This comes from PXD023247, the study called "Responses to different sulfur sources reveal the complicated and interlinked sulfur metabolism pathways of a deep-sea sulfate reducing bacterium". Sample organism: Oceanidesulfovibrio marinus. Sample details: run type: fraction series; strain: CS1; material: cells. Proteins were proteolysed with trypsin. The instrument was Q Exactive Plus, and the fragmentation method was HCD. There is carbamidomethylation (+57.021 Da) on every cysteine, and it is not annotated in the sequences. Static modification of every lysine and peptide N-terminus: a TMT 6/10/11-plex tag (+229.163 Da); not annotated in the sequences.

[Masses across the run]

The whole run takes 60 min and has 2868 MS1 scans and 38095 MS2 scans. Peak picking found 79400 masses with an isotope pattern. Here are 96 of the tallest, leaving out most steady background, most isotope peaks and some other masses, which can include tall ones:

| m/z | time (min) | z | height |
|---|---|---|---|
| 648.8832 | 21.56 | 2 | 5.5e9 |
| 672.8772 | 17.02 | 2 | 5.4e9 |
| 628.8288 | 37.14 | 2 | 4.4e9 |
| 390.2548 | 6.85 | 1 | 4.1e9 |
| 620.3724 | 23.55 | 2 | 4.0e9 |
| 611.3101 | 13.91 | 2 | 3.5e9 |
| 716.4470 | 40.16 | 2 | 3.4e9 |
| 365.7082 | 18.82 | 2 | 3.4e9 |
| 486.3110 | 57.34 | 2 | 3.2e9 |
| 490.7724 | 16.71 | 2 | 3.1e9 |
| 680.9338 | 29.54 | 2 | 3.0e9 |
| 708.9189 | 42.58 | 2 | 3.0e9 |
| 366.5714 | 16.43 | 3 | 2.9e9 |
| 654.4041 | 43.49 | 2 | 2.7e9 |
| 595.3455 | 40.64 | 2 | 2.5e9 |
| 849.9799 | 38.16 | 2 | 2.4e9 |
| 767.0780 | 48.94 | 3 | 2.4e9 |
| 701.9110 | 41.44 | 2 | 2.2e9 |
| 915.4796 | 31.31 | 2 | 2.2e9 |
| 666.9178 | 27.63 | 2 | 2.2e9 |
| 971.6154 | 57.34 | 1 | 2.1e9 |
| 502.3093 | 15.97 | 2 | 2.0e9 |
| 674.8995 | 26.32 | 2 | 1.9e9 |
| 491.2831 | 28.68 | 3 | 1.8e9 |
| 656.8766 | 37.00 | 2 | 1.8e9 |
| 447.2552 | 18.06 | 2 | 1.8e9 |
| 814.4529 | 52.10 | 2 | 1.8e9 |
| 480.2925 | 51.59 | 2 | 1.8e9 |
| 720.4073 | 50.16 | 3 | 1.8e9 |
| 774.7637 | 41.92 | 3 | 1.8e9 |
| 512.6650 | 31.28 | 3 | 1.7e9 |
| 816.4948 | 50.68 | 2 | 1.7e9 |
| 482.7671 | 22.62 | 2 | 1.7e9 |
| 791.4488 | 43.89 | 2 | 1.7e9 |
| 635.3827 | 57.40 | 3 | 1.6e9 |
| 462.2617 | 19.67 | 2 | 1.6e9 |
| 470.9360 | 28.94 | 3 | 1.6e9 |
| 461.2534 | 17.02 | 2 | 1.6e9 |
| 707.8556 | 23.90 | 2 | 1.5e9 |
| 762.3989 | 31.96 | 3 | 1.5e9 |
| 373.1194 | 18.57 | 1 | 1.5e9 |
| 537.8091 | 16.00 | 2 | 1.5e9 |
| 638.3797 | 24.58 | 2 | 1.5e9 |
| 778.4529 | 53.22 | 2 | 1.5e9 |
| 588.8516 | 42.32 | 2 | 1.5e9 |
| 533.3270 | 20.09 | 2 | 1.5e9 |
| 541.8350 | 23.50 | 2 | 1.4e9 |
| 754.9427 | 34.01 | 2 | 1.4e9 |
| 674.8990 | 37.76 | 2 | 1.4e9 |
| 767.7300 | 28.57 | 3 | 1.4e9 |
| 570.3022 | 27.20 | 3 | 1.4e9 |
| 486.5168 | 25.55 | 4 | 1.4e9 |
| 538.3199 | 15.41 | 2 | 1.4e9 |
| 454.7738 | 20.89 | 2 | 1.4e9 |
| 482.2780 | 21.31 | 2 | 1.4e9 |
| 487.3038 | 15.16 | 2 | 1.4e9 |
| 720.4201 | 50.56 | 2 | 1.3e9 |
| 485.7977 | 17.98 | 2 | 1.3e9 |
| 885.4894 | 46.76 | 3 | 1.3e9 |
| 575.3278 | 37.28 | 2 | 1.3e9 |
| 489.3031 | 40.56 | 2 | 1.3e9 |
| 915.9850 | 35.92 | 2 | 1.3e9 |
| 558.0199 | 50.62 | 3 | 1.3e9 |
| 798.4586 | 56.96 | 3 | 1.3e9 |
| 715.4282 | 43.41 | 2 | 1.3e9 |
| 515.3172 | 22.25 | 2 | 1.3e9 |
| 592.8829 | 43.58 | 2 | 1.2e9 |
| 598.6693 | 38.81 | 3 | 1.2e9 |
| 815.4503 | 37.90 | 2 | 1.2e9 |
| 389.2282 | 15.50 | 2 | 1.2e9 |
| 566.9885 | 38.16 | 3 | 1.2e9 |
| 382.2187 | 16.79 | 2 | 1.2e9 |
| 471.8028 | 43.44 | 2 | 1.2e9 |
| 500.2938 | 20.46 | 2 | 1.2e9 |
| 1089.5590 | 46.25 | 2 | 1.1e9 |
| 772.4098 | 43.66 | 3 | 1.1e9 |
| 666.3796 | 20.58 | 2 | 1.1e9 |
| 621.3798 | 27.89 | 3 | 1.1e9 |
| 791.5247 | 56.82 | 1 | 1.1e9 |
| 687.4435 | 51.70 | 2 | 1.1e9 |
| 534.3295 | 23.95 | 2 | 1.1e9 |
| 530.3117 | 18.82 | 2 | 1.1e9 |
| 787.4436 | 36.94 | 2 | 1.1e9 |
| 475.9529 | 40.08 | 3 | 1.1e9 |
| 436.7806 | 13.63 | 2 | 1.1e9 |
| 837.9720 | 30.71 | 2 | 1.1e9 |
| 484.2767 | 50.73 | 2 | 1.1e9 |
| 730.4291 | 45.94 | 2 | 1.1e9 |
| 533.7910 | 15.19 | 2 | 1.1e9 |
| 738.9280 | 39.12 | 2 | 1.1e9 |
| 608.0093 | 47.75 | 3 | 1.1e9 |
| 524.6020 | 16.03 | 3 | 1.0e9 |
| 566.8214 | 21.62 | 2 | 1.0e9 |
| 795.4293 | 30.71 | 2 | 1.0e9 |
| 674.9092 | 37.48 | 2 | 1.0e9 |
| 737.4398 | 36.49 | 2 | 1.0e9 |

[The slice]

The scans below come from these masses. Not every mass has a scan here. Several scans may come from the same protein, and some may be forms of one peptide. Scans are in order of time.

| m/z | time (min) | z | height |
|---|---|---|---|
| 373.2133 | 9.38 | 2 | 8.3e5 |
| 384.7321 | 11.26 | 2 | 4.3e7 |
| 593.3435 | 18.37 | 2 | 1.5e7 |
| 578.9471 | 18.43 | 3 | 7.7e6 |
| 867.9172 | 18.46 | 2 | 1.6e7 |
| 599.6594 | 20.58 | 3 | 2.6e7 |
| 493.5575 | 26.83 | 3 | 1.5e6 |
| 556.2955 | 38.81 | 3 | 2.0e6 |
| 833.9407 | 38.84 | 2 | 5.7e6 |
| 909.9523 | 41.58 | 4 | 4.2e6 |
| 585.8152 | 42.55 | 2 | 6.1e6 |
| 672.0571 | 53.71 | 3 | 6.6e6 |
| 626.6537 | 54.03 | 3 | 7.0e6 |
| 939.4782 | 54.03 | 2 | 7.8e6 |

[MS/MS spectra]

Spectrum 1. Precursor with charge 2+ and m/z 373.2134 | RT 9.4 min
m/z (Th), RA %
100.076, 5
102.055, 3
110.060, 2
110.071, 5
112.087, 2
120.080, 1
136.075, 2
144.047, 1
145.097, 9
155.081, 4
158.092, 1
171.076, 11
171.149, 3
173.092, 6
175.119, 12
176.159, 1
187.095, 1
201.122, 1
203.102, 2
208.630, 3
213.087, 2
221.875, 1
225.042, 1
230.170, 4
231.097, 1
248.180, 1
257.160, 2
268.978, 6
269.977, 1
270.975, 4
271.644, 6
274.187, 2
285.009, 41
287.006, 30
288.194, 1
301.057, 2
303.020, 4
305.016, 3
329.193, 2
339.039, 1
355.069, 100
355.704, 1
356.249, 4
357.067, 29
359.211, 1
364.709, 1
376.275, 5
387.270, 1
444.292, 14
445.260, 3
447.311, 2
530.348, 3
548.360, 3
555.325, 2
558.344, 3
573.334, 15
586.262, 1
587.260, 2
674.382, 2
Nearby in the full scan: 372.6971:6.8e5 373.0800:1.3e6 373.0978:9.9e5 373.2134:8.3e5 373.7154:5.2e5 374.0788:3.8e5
Best hit: unknown

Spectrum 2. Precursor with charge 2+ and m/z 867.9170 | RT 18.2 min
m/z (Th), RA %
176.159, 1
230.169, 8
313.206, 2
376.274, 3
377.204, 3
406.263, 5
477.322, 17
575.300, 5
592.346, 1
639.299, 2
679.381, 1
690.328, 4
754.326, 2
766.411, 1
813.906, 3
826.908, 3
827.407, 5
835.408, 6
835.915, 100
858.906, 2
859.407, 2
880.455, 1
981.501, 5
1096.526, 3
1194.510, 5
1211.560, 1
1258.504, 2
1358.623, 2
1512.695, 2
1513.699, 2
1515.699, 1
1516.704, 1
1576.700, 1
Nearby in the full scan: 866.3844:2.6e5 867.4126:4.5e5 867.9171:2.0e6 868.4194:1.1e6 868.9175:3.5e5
Best hit: M[Oxidation]FDDTNSSDTK
P(correct): 0.99
What each peak is: 230.17 (intact tag) | 376.27 (y1) | 377.20 (b1) | 477.32 (y2) | 575.30 (b3-64) | 592.35 (y3) | 639.30 (b3) | 679.38 (y4) | 690.33 (b4-64) | 754.33 (b4) | 766.41 (y5) | 835.92 (p-64^2) | 858.91 (p-18^2) | 859.41 (p-17^2) | 880.46 (y6) | 981.50 (y7) | 1096.53 (y8) | 1194.51 (b9-64) | 1211.56 (y9) | 1258.50 (b9) | 1358.62 (y10)

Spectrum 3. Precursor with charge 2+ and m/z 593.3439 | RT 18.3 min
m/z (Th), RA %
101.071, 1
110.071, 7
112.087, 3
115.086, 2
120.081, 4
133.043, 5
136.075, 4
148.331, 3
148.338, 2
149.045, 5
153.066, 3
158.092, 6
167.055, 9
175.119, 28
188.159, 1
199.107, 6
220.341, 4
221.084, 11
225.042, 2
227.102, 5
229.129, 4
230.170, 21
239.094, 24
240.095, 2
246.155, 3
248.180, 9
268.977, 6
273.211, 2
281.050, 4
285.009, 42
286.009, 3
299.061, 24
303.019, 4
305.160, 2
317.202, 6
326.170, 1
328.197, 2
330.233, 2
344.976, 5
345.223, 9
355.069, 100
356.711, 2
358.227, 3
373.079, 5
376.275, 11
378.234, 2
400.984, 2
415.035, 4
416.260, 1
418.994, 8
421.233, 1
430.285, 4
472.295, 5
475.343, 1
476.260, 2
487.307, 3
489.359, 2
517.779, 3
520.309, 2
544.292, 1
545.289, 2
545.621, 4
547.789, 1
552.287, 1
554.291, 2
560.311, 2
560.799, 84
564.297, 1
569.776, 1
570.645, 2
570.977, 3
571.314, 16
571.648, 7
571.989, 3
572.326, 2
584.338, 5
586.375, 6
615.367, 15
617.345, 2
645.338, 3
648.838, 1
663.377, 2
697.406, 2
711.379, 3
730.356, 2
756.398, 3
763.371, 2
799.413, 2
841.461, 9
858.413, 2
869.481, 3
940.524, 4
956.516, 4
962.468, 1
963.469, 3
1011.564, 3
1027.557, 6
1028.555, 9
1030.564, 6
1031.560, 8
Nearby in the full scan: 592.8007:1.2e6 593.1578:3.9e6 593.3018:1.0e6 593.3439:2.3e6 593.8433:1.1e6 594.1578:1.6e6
Best hit: SLGQPEVAR
P(correct): 0.99
What each peak is: 101.07 (imm. Q) | 112.09 (imm. R-17) | 158.09 (y1-17) | 175.12 (y1) | 229.13 (y2-17) | 230.17 (intact tag) | 246.16 (y2) | 317.20 (b1) | 328.20 (y3-17) | 345.22 (y3) | 430.29 (b2) | 487.31 (b3) | 554.29 (y5-17) | 571.31 (y5) | 584.34 (p-18^2) | 615.37 (b4) | 756.40 (y7) | 841.46 (b6) | 869.48 (y8) | 940.52 (b7) | 1011.56 (b8)

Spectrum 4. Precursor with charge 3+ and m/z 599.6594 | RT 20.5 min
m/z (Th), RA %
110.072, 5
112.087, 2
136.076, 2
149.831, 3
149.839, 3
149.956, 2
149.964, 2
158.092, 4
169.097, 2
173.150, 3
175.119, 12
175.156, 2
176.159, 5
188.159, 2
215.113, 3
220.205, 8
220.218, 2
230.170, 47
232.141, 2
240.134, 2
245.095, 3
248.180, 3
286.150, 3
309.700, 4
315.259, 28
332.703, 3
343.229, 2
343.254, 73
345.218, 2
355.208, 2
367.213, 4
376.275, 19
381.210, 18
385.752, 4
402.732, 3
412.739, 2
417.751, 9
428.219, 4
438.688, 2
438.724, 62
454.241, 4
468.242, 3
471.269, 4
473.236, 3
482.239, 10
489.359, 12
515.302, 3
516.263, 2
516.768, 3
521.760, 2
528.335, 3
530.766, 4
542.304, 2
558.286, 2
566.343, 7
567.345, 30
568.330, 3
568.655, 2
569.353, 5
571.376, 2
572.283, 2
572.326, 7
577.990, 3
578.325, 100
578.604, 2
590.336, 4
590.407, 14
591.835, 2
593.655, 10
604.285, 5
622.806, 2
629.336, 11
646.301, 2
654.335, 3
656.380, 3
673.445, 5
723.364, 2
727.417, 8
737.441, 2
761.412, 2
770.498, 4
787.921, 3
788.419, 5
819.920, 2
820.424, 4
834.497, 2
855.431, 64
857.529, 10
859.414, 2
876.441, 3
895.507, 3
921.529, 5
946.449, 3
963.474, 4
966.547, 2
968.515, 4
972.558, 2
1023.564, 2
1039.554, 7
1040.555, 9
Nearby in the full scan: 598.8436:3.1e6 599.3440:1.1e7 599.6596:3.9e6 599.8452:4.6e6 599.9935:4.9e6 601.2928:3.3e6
Best hit: RPYDDSPM[Oxidation]TLK
P(correct): 0.99
What each peak is: 112.09 (imm. R-17) | 136.08 (imm. Y) | 230.17 (intact tag) | 376.28 (y1) | 381.21 (b4^2) | 385.75 (y5-64^2) | 417.75 (y5^2) | 438.72 (b5^2) | 473.24 (b6-18^2) | 482.24 (b6^2) | 489.36 (y2) | 521.76 (b7-18^2) | 530.77 (b7^2) | 578.33 (p-64^3) | 590.41 (y3) | 593.66 (p-18^3) | 604.29 (b8^2) | 673.45 (y4-64) | 737.44 (y4) | 761.41 (b4) | 770.50 (y5-64) | 834.50 (y5) | 857.53 (y6-64) | 859.41 (b5-17) | 876.44 (b5) | 921.53 (y6) | 946.45 (b6-17) | 963.47 (b6) | 972.56 (y7-64)
Further peaks fit a co-eluting peptide: LPESAPAAGR, charge 2, m/z 599.34; its peaks: 175.12 (y1) | 232.14 (y2) | 471.27 (y5) | 542.30 (y6) | 569.35 (b3) | 629.34 (y7) | 656.38 (b4) | 727.42 (b5) | 855.43 (y9) | 895.51 (b7) | 966.55 (b8) | 1023.56 (b9)

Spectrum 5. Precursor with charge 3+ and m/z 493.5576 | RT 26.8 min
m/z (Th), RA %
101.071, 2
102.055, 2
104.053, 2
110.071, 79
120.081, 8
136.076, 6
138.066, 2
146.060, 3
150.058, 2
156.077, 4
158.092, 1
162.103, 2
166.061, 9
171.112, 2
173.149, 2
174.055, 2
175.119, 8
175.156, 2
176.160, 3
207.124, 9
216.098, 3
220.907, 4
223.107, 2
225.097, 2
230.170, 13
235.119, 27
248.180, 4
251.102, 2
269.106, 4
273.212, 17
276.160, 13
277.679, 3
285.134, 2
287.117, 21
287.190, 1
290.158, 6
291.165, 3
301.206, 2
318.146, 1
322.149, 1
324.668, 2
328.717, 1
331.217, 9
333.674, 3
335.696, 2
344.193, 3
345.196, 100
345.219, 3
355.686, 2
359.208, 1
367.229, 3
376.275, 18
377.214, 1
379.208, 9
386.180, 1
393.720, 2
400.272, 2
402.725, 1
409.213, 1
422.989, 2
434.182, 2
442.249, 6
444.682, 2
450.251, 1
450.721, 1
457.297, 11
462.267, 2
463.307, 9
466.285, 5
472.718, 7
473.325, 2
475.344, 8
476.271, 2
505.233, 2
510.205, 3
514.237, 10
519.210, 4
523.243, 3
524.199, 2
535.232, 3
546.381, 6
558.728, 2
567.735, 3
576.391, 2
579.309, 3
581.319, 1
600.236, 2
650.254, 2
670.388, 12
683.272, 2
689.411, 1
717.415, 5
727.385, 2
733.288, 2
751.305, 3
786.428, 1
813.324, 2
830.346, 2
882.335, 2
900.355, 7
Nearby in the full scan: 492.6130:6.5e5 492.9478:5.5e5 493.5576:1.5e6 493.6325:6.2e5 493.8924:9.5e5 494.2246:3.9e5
Best hit: DPHSYDTFHM
P(correct): 0.99
What each peak is: 104.05 (imm. M) | 110.07 (imm. H) | 120.08 (imm. F) | 136.08 (imm. Y) | 150.06 (y1) | 207.12 (int PH-28) | 223.11 (int SY-28) | 225.10 (int HS) | 230.17 (intact tag) | 235.12 (int PH) | 251.10 (int SY) | 269.11 (y2-18) | 285.13 (int FH) | 287.12 (y2) | 290.16 (b3^2) | 322.15 (int PHS) | 324.67 (b4-18^2) | 333.67 (b4^2) | 345.20 (b1) | 386.18 (int TFH) | 434.18 (y3) | 442.25 (b2) | 472.72 (b6^2) | 510.21 (y8-18^2) | 514.24 (b7-18^2) | 519.21 (y8^2) | 523.24 (b7^2) | 535.23 (y4) | 558.73 (y9-18^2) | 567.74 (y9^2) | 579.31 (b3) | 600.24 (int PHSYD) | 650.25 (y5) | 813.32 (y6) | 900.36 (y7)

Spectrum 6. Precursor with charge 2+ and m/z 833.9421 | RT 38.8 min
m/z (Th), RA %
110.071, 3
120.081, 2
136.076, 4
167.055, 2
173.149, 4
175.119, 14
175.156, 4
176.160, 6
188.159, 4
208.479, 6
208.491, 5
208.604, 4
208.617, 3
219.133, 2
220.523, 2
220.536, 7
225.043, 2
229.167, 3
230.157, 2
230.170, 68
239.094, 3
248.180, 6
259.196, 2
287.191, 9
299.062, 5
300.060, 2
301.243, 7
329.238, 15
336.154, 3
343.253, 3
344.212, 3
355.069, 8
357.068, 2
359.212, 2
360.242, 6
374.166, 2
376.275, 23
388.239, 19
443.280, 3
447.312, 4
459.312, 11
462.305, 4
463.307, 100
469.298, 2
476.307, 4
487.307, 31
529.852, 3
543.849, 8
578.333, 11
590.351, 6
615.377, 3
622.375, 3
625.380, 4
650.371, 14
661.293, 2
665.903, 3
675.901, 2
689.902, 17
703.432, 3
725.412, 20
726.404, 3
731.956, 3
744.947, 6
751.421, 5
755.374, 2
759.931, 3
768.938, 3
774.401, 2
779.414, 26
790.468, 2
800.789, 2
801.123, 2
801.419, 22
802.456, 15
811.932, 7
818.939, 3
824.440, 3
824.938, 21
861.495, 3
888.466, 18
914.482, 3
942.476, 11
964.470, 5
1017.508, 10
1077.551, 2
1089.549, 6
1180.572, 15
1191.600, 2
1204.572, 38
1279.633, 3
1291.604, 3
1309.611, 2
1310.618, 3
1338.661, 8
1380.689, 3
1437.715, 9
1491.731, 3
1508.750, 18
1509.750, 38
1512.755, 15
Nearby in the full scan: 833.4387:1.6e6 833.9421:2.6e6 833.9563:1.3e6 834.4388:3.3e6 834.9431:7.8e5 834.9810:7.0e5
Best hit: GTVYEYFDSK
P(correct): 0.99
What each peak is: 120.08 (imm. F) | 136.08 (imm. Y) | 230.17 (intact tag) | 259.20 (a1) | 287.19 (b1) | 360.24 (a2) | 376.28 (y1) | 388.24 (b2) | 459.31 (a3) | 463.31 (y2) | 469.30 (b3-18) | 487.31 (b3) | 578.33 (y3) | 622.38 (a4) | 650.37 (b4) | 751.42 (a5) | 779.41 (b5) | 824.94 (p-18^2) | 888.47 (y5) | 914.48 (a6) | 942.48 (b6) | 1017.51 (y6) | 1089.55 (b7) | 1180.57 (y7) | 1204.57 (b8) | 1279.63 (y8) | 1291.60 (b9) | 1380.69 (y9)
Further peaks fit a co-eluting peptide: VFNLSAGSTGLSER, charge 2, m/z 833.95; its peaks: 175.12 (y1) | 476.31 (b2) | 590.35 (b3) | 703.43 (b4) | 790.47 (b5) | 964.47 (y10) | 1077.55 (y11) | 1191.60 (y12) | 1338.66 (y13)

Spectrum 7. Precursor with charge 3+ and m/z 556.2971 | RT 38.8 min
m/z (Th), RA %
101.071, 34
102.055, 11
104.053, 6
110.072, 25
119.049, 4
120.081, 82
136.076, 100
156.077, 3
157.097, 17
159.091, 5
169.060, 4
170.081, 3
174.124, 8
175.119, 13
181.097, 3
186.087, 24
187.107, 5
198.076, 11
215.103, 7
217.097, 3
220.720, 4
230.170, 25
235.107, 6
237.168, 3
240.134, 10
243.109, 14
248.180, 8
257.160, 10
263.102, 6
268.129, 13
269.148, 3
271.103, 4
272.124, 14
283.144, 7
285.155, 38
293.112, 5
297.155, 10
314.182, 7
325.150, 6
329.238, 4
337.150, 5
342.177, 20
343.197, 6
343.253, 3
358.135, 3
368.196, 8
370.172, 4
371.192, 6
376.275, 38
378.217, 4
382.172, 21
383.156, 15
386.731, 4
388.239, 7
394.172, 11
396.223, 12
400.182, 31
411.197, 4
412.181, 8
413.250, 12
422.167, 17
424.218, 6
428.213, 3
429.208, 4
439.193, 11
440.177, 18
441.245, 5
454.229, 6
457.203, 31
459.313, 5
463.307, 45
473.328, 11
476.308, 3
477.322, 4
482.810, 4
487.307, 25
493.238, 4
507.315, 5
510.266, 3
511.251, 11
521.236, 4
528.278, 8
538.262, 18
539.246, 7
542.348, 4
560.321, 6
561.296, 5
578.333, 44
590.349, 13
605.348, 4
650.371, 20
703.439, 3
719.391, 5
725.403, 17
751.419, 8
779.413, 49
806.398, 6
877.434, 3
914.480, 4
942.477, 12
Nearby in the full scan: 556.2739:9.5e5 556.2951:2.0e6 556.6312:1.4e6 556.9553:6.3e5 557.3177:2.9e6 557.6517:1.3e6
Same neutral mass as scan 6, at another charge and at about the same time. The peaks in common include that scan's b2, b3, b4, b5, b6, y1, y2 and y3.
Best hit: GTVYEYFDSK
P(correct): 0.99
What each peak is: 102.06 (imm. E) | 120.08 (imm. F) | 136.08 (imm. Y) | 230.17 (intact tag) | 376.28 (y1) | 388.24 (b2) | 459.31 (a3) | 463.31 (y2) | 487.31 (b3) | 560.32 (y3-18) | 578.33 (y3) | 650.37 (b4) | 725.40 (y4) | 751.42 (a5) | 779.41 (b5) | 914.48 (a6) | 942.48 (b6)

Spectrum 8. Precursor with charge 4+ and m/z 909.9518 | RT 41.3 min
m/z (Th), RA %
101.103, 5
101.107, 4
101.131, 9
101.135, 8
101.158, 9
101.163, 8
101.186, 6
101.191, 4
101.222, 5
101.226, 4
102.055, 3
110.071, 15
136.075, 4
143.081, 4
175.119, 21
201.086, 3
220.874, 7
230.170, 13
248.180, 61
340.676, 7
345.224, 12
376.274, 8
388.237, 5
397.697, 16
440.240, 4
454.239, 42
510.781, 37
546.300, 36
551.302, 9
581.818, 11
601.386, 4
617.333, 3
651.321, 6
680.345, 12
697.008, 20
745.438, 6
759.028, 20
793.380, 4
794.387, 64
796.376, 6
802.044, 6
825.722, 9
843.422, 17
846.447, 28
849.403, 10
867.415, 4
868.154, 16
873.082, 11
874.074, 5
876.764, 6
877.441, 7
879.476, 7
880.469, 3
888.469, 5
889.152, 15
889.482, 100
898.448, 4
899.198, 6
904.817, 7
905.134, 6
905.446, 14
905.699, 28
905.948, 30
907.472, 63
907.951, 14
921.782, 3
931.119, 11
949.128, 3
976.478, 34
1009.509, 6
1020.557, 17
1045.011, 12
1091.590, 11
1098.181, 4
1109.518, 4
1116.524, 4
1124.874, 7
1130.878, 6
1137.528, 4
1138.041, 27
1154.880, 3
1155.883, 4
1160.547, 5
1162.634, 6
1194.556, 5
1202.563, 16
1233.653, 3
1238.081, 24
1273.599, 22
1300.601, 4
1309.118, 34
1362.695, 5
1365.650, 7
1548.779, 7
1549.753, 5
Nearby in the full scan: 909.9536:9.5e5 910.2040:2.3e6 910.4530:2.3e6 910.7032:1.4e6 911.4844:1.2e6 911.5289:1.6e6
Best hit: unknown

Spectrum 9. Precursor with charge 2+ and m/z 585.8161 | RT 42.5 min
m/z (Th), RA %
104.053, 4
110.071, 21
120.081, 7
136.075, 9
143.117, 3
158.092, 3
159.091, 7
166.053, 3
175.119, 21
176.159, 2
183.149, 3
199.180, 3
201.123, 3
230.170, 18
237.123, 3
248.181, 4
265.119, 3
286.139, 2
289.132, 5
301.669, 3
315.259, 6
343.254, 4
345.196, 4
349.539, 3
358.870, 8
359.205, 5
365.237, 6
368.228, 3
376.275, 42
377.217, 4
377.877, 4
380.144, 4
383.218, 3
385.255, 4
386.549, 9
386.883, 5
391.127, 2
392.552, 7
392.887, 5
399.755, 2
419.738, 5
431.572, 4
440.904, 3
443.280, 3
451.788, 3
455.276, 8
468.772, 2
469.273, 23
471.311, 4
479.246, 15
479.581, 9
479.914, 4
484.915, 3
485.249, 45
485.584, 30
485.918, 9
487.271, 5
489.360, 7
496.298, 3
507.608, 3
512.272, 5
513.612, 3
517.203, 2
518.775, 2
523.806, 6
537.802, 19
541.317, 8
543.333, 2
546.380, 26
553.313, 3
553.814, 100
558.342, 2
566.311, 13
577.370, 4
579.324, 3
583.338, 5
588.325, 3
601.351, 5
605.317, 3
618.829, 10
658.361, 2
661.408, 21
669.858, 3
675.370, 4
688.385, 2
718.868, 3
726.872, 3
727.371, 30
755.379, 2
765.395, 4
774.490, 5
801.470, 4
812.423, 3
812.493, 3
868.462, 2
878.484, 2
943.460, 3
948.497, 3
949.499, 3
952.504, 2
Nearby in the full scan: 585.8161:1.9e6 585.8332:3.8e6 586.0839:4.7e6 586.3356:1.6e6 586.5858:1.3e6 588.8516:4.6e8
Best hit: LM[Oxidation]DFIMR
P(correct): 0.85
Close rivals: other (0.15)
What each peak is: 104.05 (imm. M) | 120.08 (imm. F) | 158.09 (y1-17) | 175.12 (y1) | 230.17 (intact tag) | 289.13 (y2-17) | 315.26 (a1) | 343.25 (b1) | 541.32 (b3-64) | 553.81 (p-64^2) | 566.31 (y4) | 605.32 (b3) | 688.39 (b4-64) | 801.47 (b5-64)

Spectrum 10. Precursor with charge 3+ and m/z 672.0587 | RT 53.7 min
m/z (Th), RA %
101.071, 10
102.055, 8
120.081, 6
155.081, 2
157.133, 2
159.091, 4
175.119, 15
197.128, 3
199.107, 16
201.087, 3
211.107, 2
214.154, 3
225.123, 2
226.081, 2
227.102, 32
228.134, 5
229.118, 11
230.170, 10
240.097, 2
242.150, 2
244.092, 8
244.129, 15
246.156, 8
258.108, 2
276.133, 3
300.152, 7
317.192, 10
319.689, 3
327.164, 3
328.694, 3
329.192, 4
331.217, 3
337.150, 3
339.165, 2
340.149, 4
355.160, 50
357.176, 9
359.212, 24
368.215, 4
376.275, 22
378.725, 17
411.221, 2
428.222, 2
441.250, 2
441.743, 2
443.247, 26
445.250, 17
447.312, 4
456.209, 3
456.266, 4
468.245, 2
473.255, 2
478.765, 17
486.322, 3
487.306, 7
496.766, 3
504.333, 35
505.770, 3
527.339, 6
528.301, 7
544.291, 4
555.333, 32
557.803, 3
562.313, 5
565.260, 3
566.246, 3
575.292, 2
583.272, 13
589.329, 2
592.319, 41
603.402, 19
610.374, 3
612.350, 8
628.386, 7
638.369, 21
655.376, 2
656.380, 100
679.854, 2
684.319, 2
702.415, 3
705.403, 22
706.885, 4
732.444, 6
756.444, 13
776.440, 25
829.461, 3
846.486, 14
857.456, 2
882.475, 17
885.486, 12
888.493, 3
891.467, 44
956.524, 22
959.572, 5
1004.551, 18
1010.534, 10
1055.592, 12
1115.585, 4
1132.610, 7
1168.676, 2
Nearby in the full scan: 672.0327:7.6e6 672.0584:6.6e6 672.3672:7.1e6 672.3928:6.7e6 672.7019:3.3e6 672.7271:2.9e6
Best hit: QDALVEAVINEVQK
P(correct): 0.99
What each peak is: 101.07 (imm. Q) | 102.06 (imm. E) | 230.17 (intact tag) | 376.28 (y1) | 473.26 (b2) | 486.32 (y2-18) | 487.31 (y2-17) | 504.33 (y2) | 544.29 (b3) | 603.40 (y3) | 732.44 (y4) | 756.44 (b5) | 829.46 (y5-17) | 846.49 (y5) | 885.49 (b6) | 956.52 (b7) | 959.57 (y6) | 1055.59 (b8) | 1168.68 (b9)
Further peaks fit a co-eluting peptide: EPVTPEQLDALFQAAR, charge 3, m/z 672.03; its peaks: 175.12 (y1) | 246.16 (y2) | 317.19 (y3) | 445.25 (y4) | 456.27 (b2) | 555.33 (b3) | 592.32 (y5) | 656.38 (b4) | 705.40 (y6) | 776.44 (y7) | 882.48 (b6) | 891.47 (y8) | 1004.55 (y9) | 1010.53 (b7) | 1132.61 (y10)

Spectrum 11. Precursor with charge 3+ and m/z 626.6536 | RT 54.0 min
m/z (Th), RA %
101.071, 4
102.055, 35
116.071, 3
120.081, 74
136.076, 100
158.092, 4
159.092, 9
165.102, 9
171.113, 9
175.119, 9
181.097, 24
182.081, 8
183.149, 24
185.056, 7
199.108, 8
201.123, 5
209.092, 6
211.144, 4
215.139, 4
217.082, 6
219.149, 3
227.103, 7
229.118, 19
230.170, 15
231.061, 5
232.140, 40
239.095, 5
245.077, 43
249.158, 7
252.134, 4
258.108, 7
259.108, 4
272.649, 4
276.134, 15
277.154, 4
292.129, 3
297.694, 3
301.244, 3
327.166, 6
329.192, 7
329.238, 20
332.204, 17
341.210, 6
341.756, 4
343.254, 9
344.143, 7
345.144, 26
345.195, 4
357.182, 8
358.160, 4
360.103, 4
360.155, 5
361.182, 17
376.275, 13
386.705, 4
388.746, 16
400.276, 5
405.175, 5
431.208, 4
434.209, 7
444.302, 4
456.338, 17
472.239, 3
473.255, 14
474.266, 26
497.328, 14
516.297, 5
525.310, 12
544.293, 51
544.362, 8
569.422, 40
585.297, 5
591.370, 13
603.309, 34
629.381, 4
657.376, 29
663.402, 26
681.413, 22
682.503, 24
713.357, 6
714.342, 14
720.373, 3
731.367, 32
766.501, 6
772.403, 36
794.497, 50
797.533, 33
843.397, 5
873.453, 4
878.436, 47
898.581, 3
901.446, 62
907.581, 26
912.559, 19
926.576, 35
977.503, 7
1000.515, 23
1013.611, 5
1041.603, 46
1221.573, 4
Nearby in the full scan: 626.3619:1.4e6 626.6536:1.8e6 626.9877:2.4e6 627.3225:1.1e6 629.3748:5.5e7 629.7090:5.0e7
Best hit: DQAIDEVFQELEGR
P(correct): 0.99
What each peak is: 101.07 (imm. Q) | 102.06 (imm. E) | 120.08 (imm. F) | 158.09 (y1-17) | 175.12 (y1) | 181.10 (y3^2) | 230.17 (intact tag) | 232.14 (y2) | 344.14 (int DEV) | 345.20 (b1) | 357.18 (y6-18^2) | 358.16 (int IDE) | 361.18 (y3) | 405.18 (int FQE) | 431.21 (y7-17^2) | 473.26 (b2) | 474.27 (y4) | 516.30 (a3) | 544.29 (b3) | 585.30 (y5-18) | 603.31 (y5) | 629.38 (a4) | 657.38 (b4) | 713.36 (y6-18) | 714.34 (y6-17) | 731.37 (y6) | 772.40 (b5) | 873.45 (a6) | 878.44 (y7) | 901.45 (b6) | 977.50 (y8) | 1000.52 (b7) | 1221.57 (y10)

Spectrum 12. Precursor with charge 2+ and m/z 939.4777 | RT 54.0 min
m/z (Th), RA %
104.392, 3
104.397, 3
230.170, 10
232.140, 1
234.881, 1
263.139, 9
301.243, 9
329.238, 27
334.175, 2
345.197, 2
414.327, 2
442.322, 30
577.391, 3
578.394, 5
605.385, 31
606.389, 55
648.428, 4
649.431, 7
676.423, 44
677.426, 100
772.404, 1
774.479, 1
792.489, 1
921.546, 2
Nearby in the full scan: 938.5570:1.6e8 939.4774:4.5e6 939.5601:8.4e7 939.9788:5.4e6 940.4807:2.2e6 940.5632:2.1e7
Same neutral mass as scan 11, in a different charge state and at about the same time. Recurring here: that scan's b1, b5 and y2.
Best hit: DQAIDEVFQELEGR
P(correct): 0.60
Close rivals: other (0.40)
What each peak is: 230.17 (intact tag) | 232.14 (y2) | 345.20 (b1) | 772.40 (b5)

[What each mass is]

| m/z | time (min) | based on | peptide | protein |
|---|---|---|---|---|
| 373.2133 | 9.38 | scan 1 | unassigned | - |
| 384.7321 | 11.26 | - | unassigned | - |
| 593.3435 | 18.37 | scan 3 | SLGQPEVAR | histidine kinase (A0ABX6ND74) |
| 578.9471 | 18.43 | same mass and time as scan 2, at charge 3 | M[Oxidation]FDDTNSSDTK | hybD |
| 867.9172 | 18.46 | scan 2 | M[Oxidation]FDDTNSSDTK | hybD |
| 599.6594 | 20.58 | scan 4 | RPYDDSPM[Oxidation]TLK | Uncharacterized protein (A0A6P1ZIW0) |
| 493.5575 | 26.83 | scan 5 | DPHSYDTFHM | Uncharacterized protein (A0A6P1ZIW0) |
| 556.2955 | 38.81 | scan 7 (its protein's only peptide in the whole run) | GTVYEYFDSK | TetR/AcrR family transcriptional regulator (A0ABX6NJS4) (rests on one peptide) |
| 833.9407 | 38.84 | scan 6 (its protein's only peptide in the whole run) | GTVYEYFDSK | TetR/AcrR family transcriptional regulator (A0ABX6NJS4) (rests on one peptide) |
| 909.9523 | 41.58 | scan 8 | unassigned | - |
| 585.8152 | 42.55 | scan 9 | LM[Oxidation]DFIMR | hybD |
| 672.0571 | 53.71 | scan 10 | QDALVEAVINEVQK | hybD |
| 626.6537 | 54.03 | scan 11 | DQAIDEVFQELEGR | histidine kinase (A0ABX6ND74) |
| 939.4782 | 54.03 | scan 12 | DQAIDEVFQELEGR (uncertain) | histidine kinase (A0ABX6ND74), if the peptide is right |

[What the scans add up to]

- Scans 2, 9 and 10: 3 peptides of HyaD/HybD family hydrogenase maturation endopeptidase (hybD, A0A6P1ZK69). These scans cover residues 1-11, 57-63 and 146-159 of its 169 residues.
- Scans 3 and 11: 2 peptides of histidine kinase (E8L03_01610, A0ABX6ND74). These scans cover residues 246-254 and 594-607 of its 1483 residues. Scan 12 may belong here too.
- Scans 4 and 5: 2 peptides of Uncharacterized protein (DQK91_08525, A0A6P1ZIW0). These scans cover residues 39-59 of its 127 residues.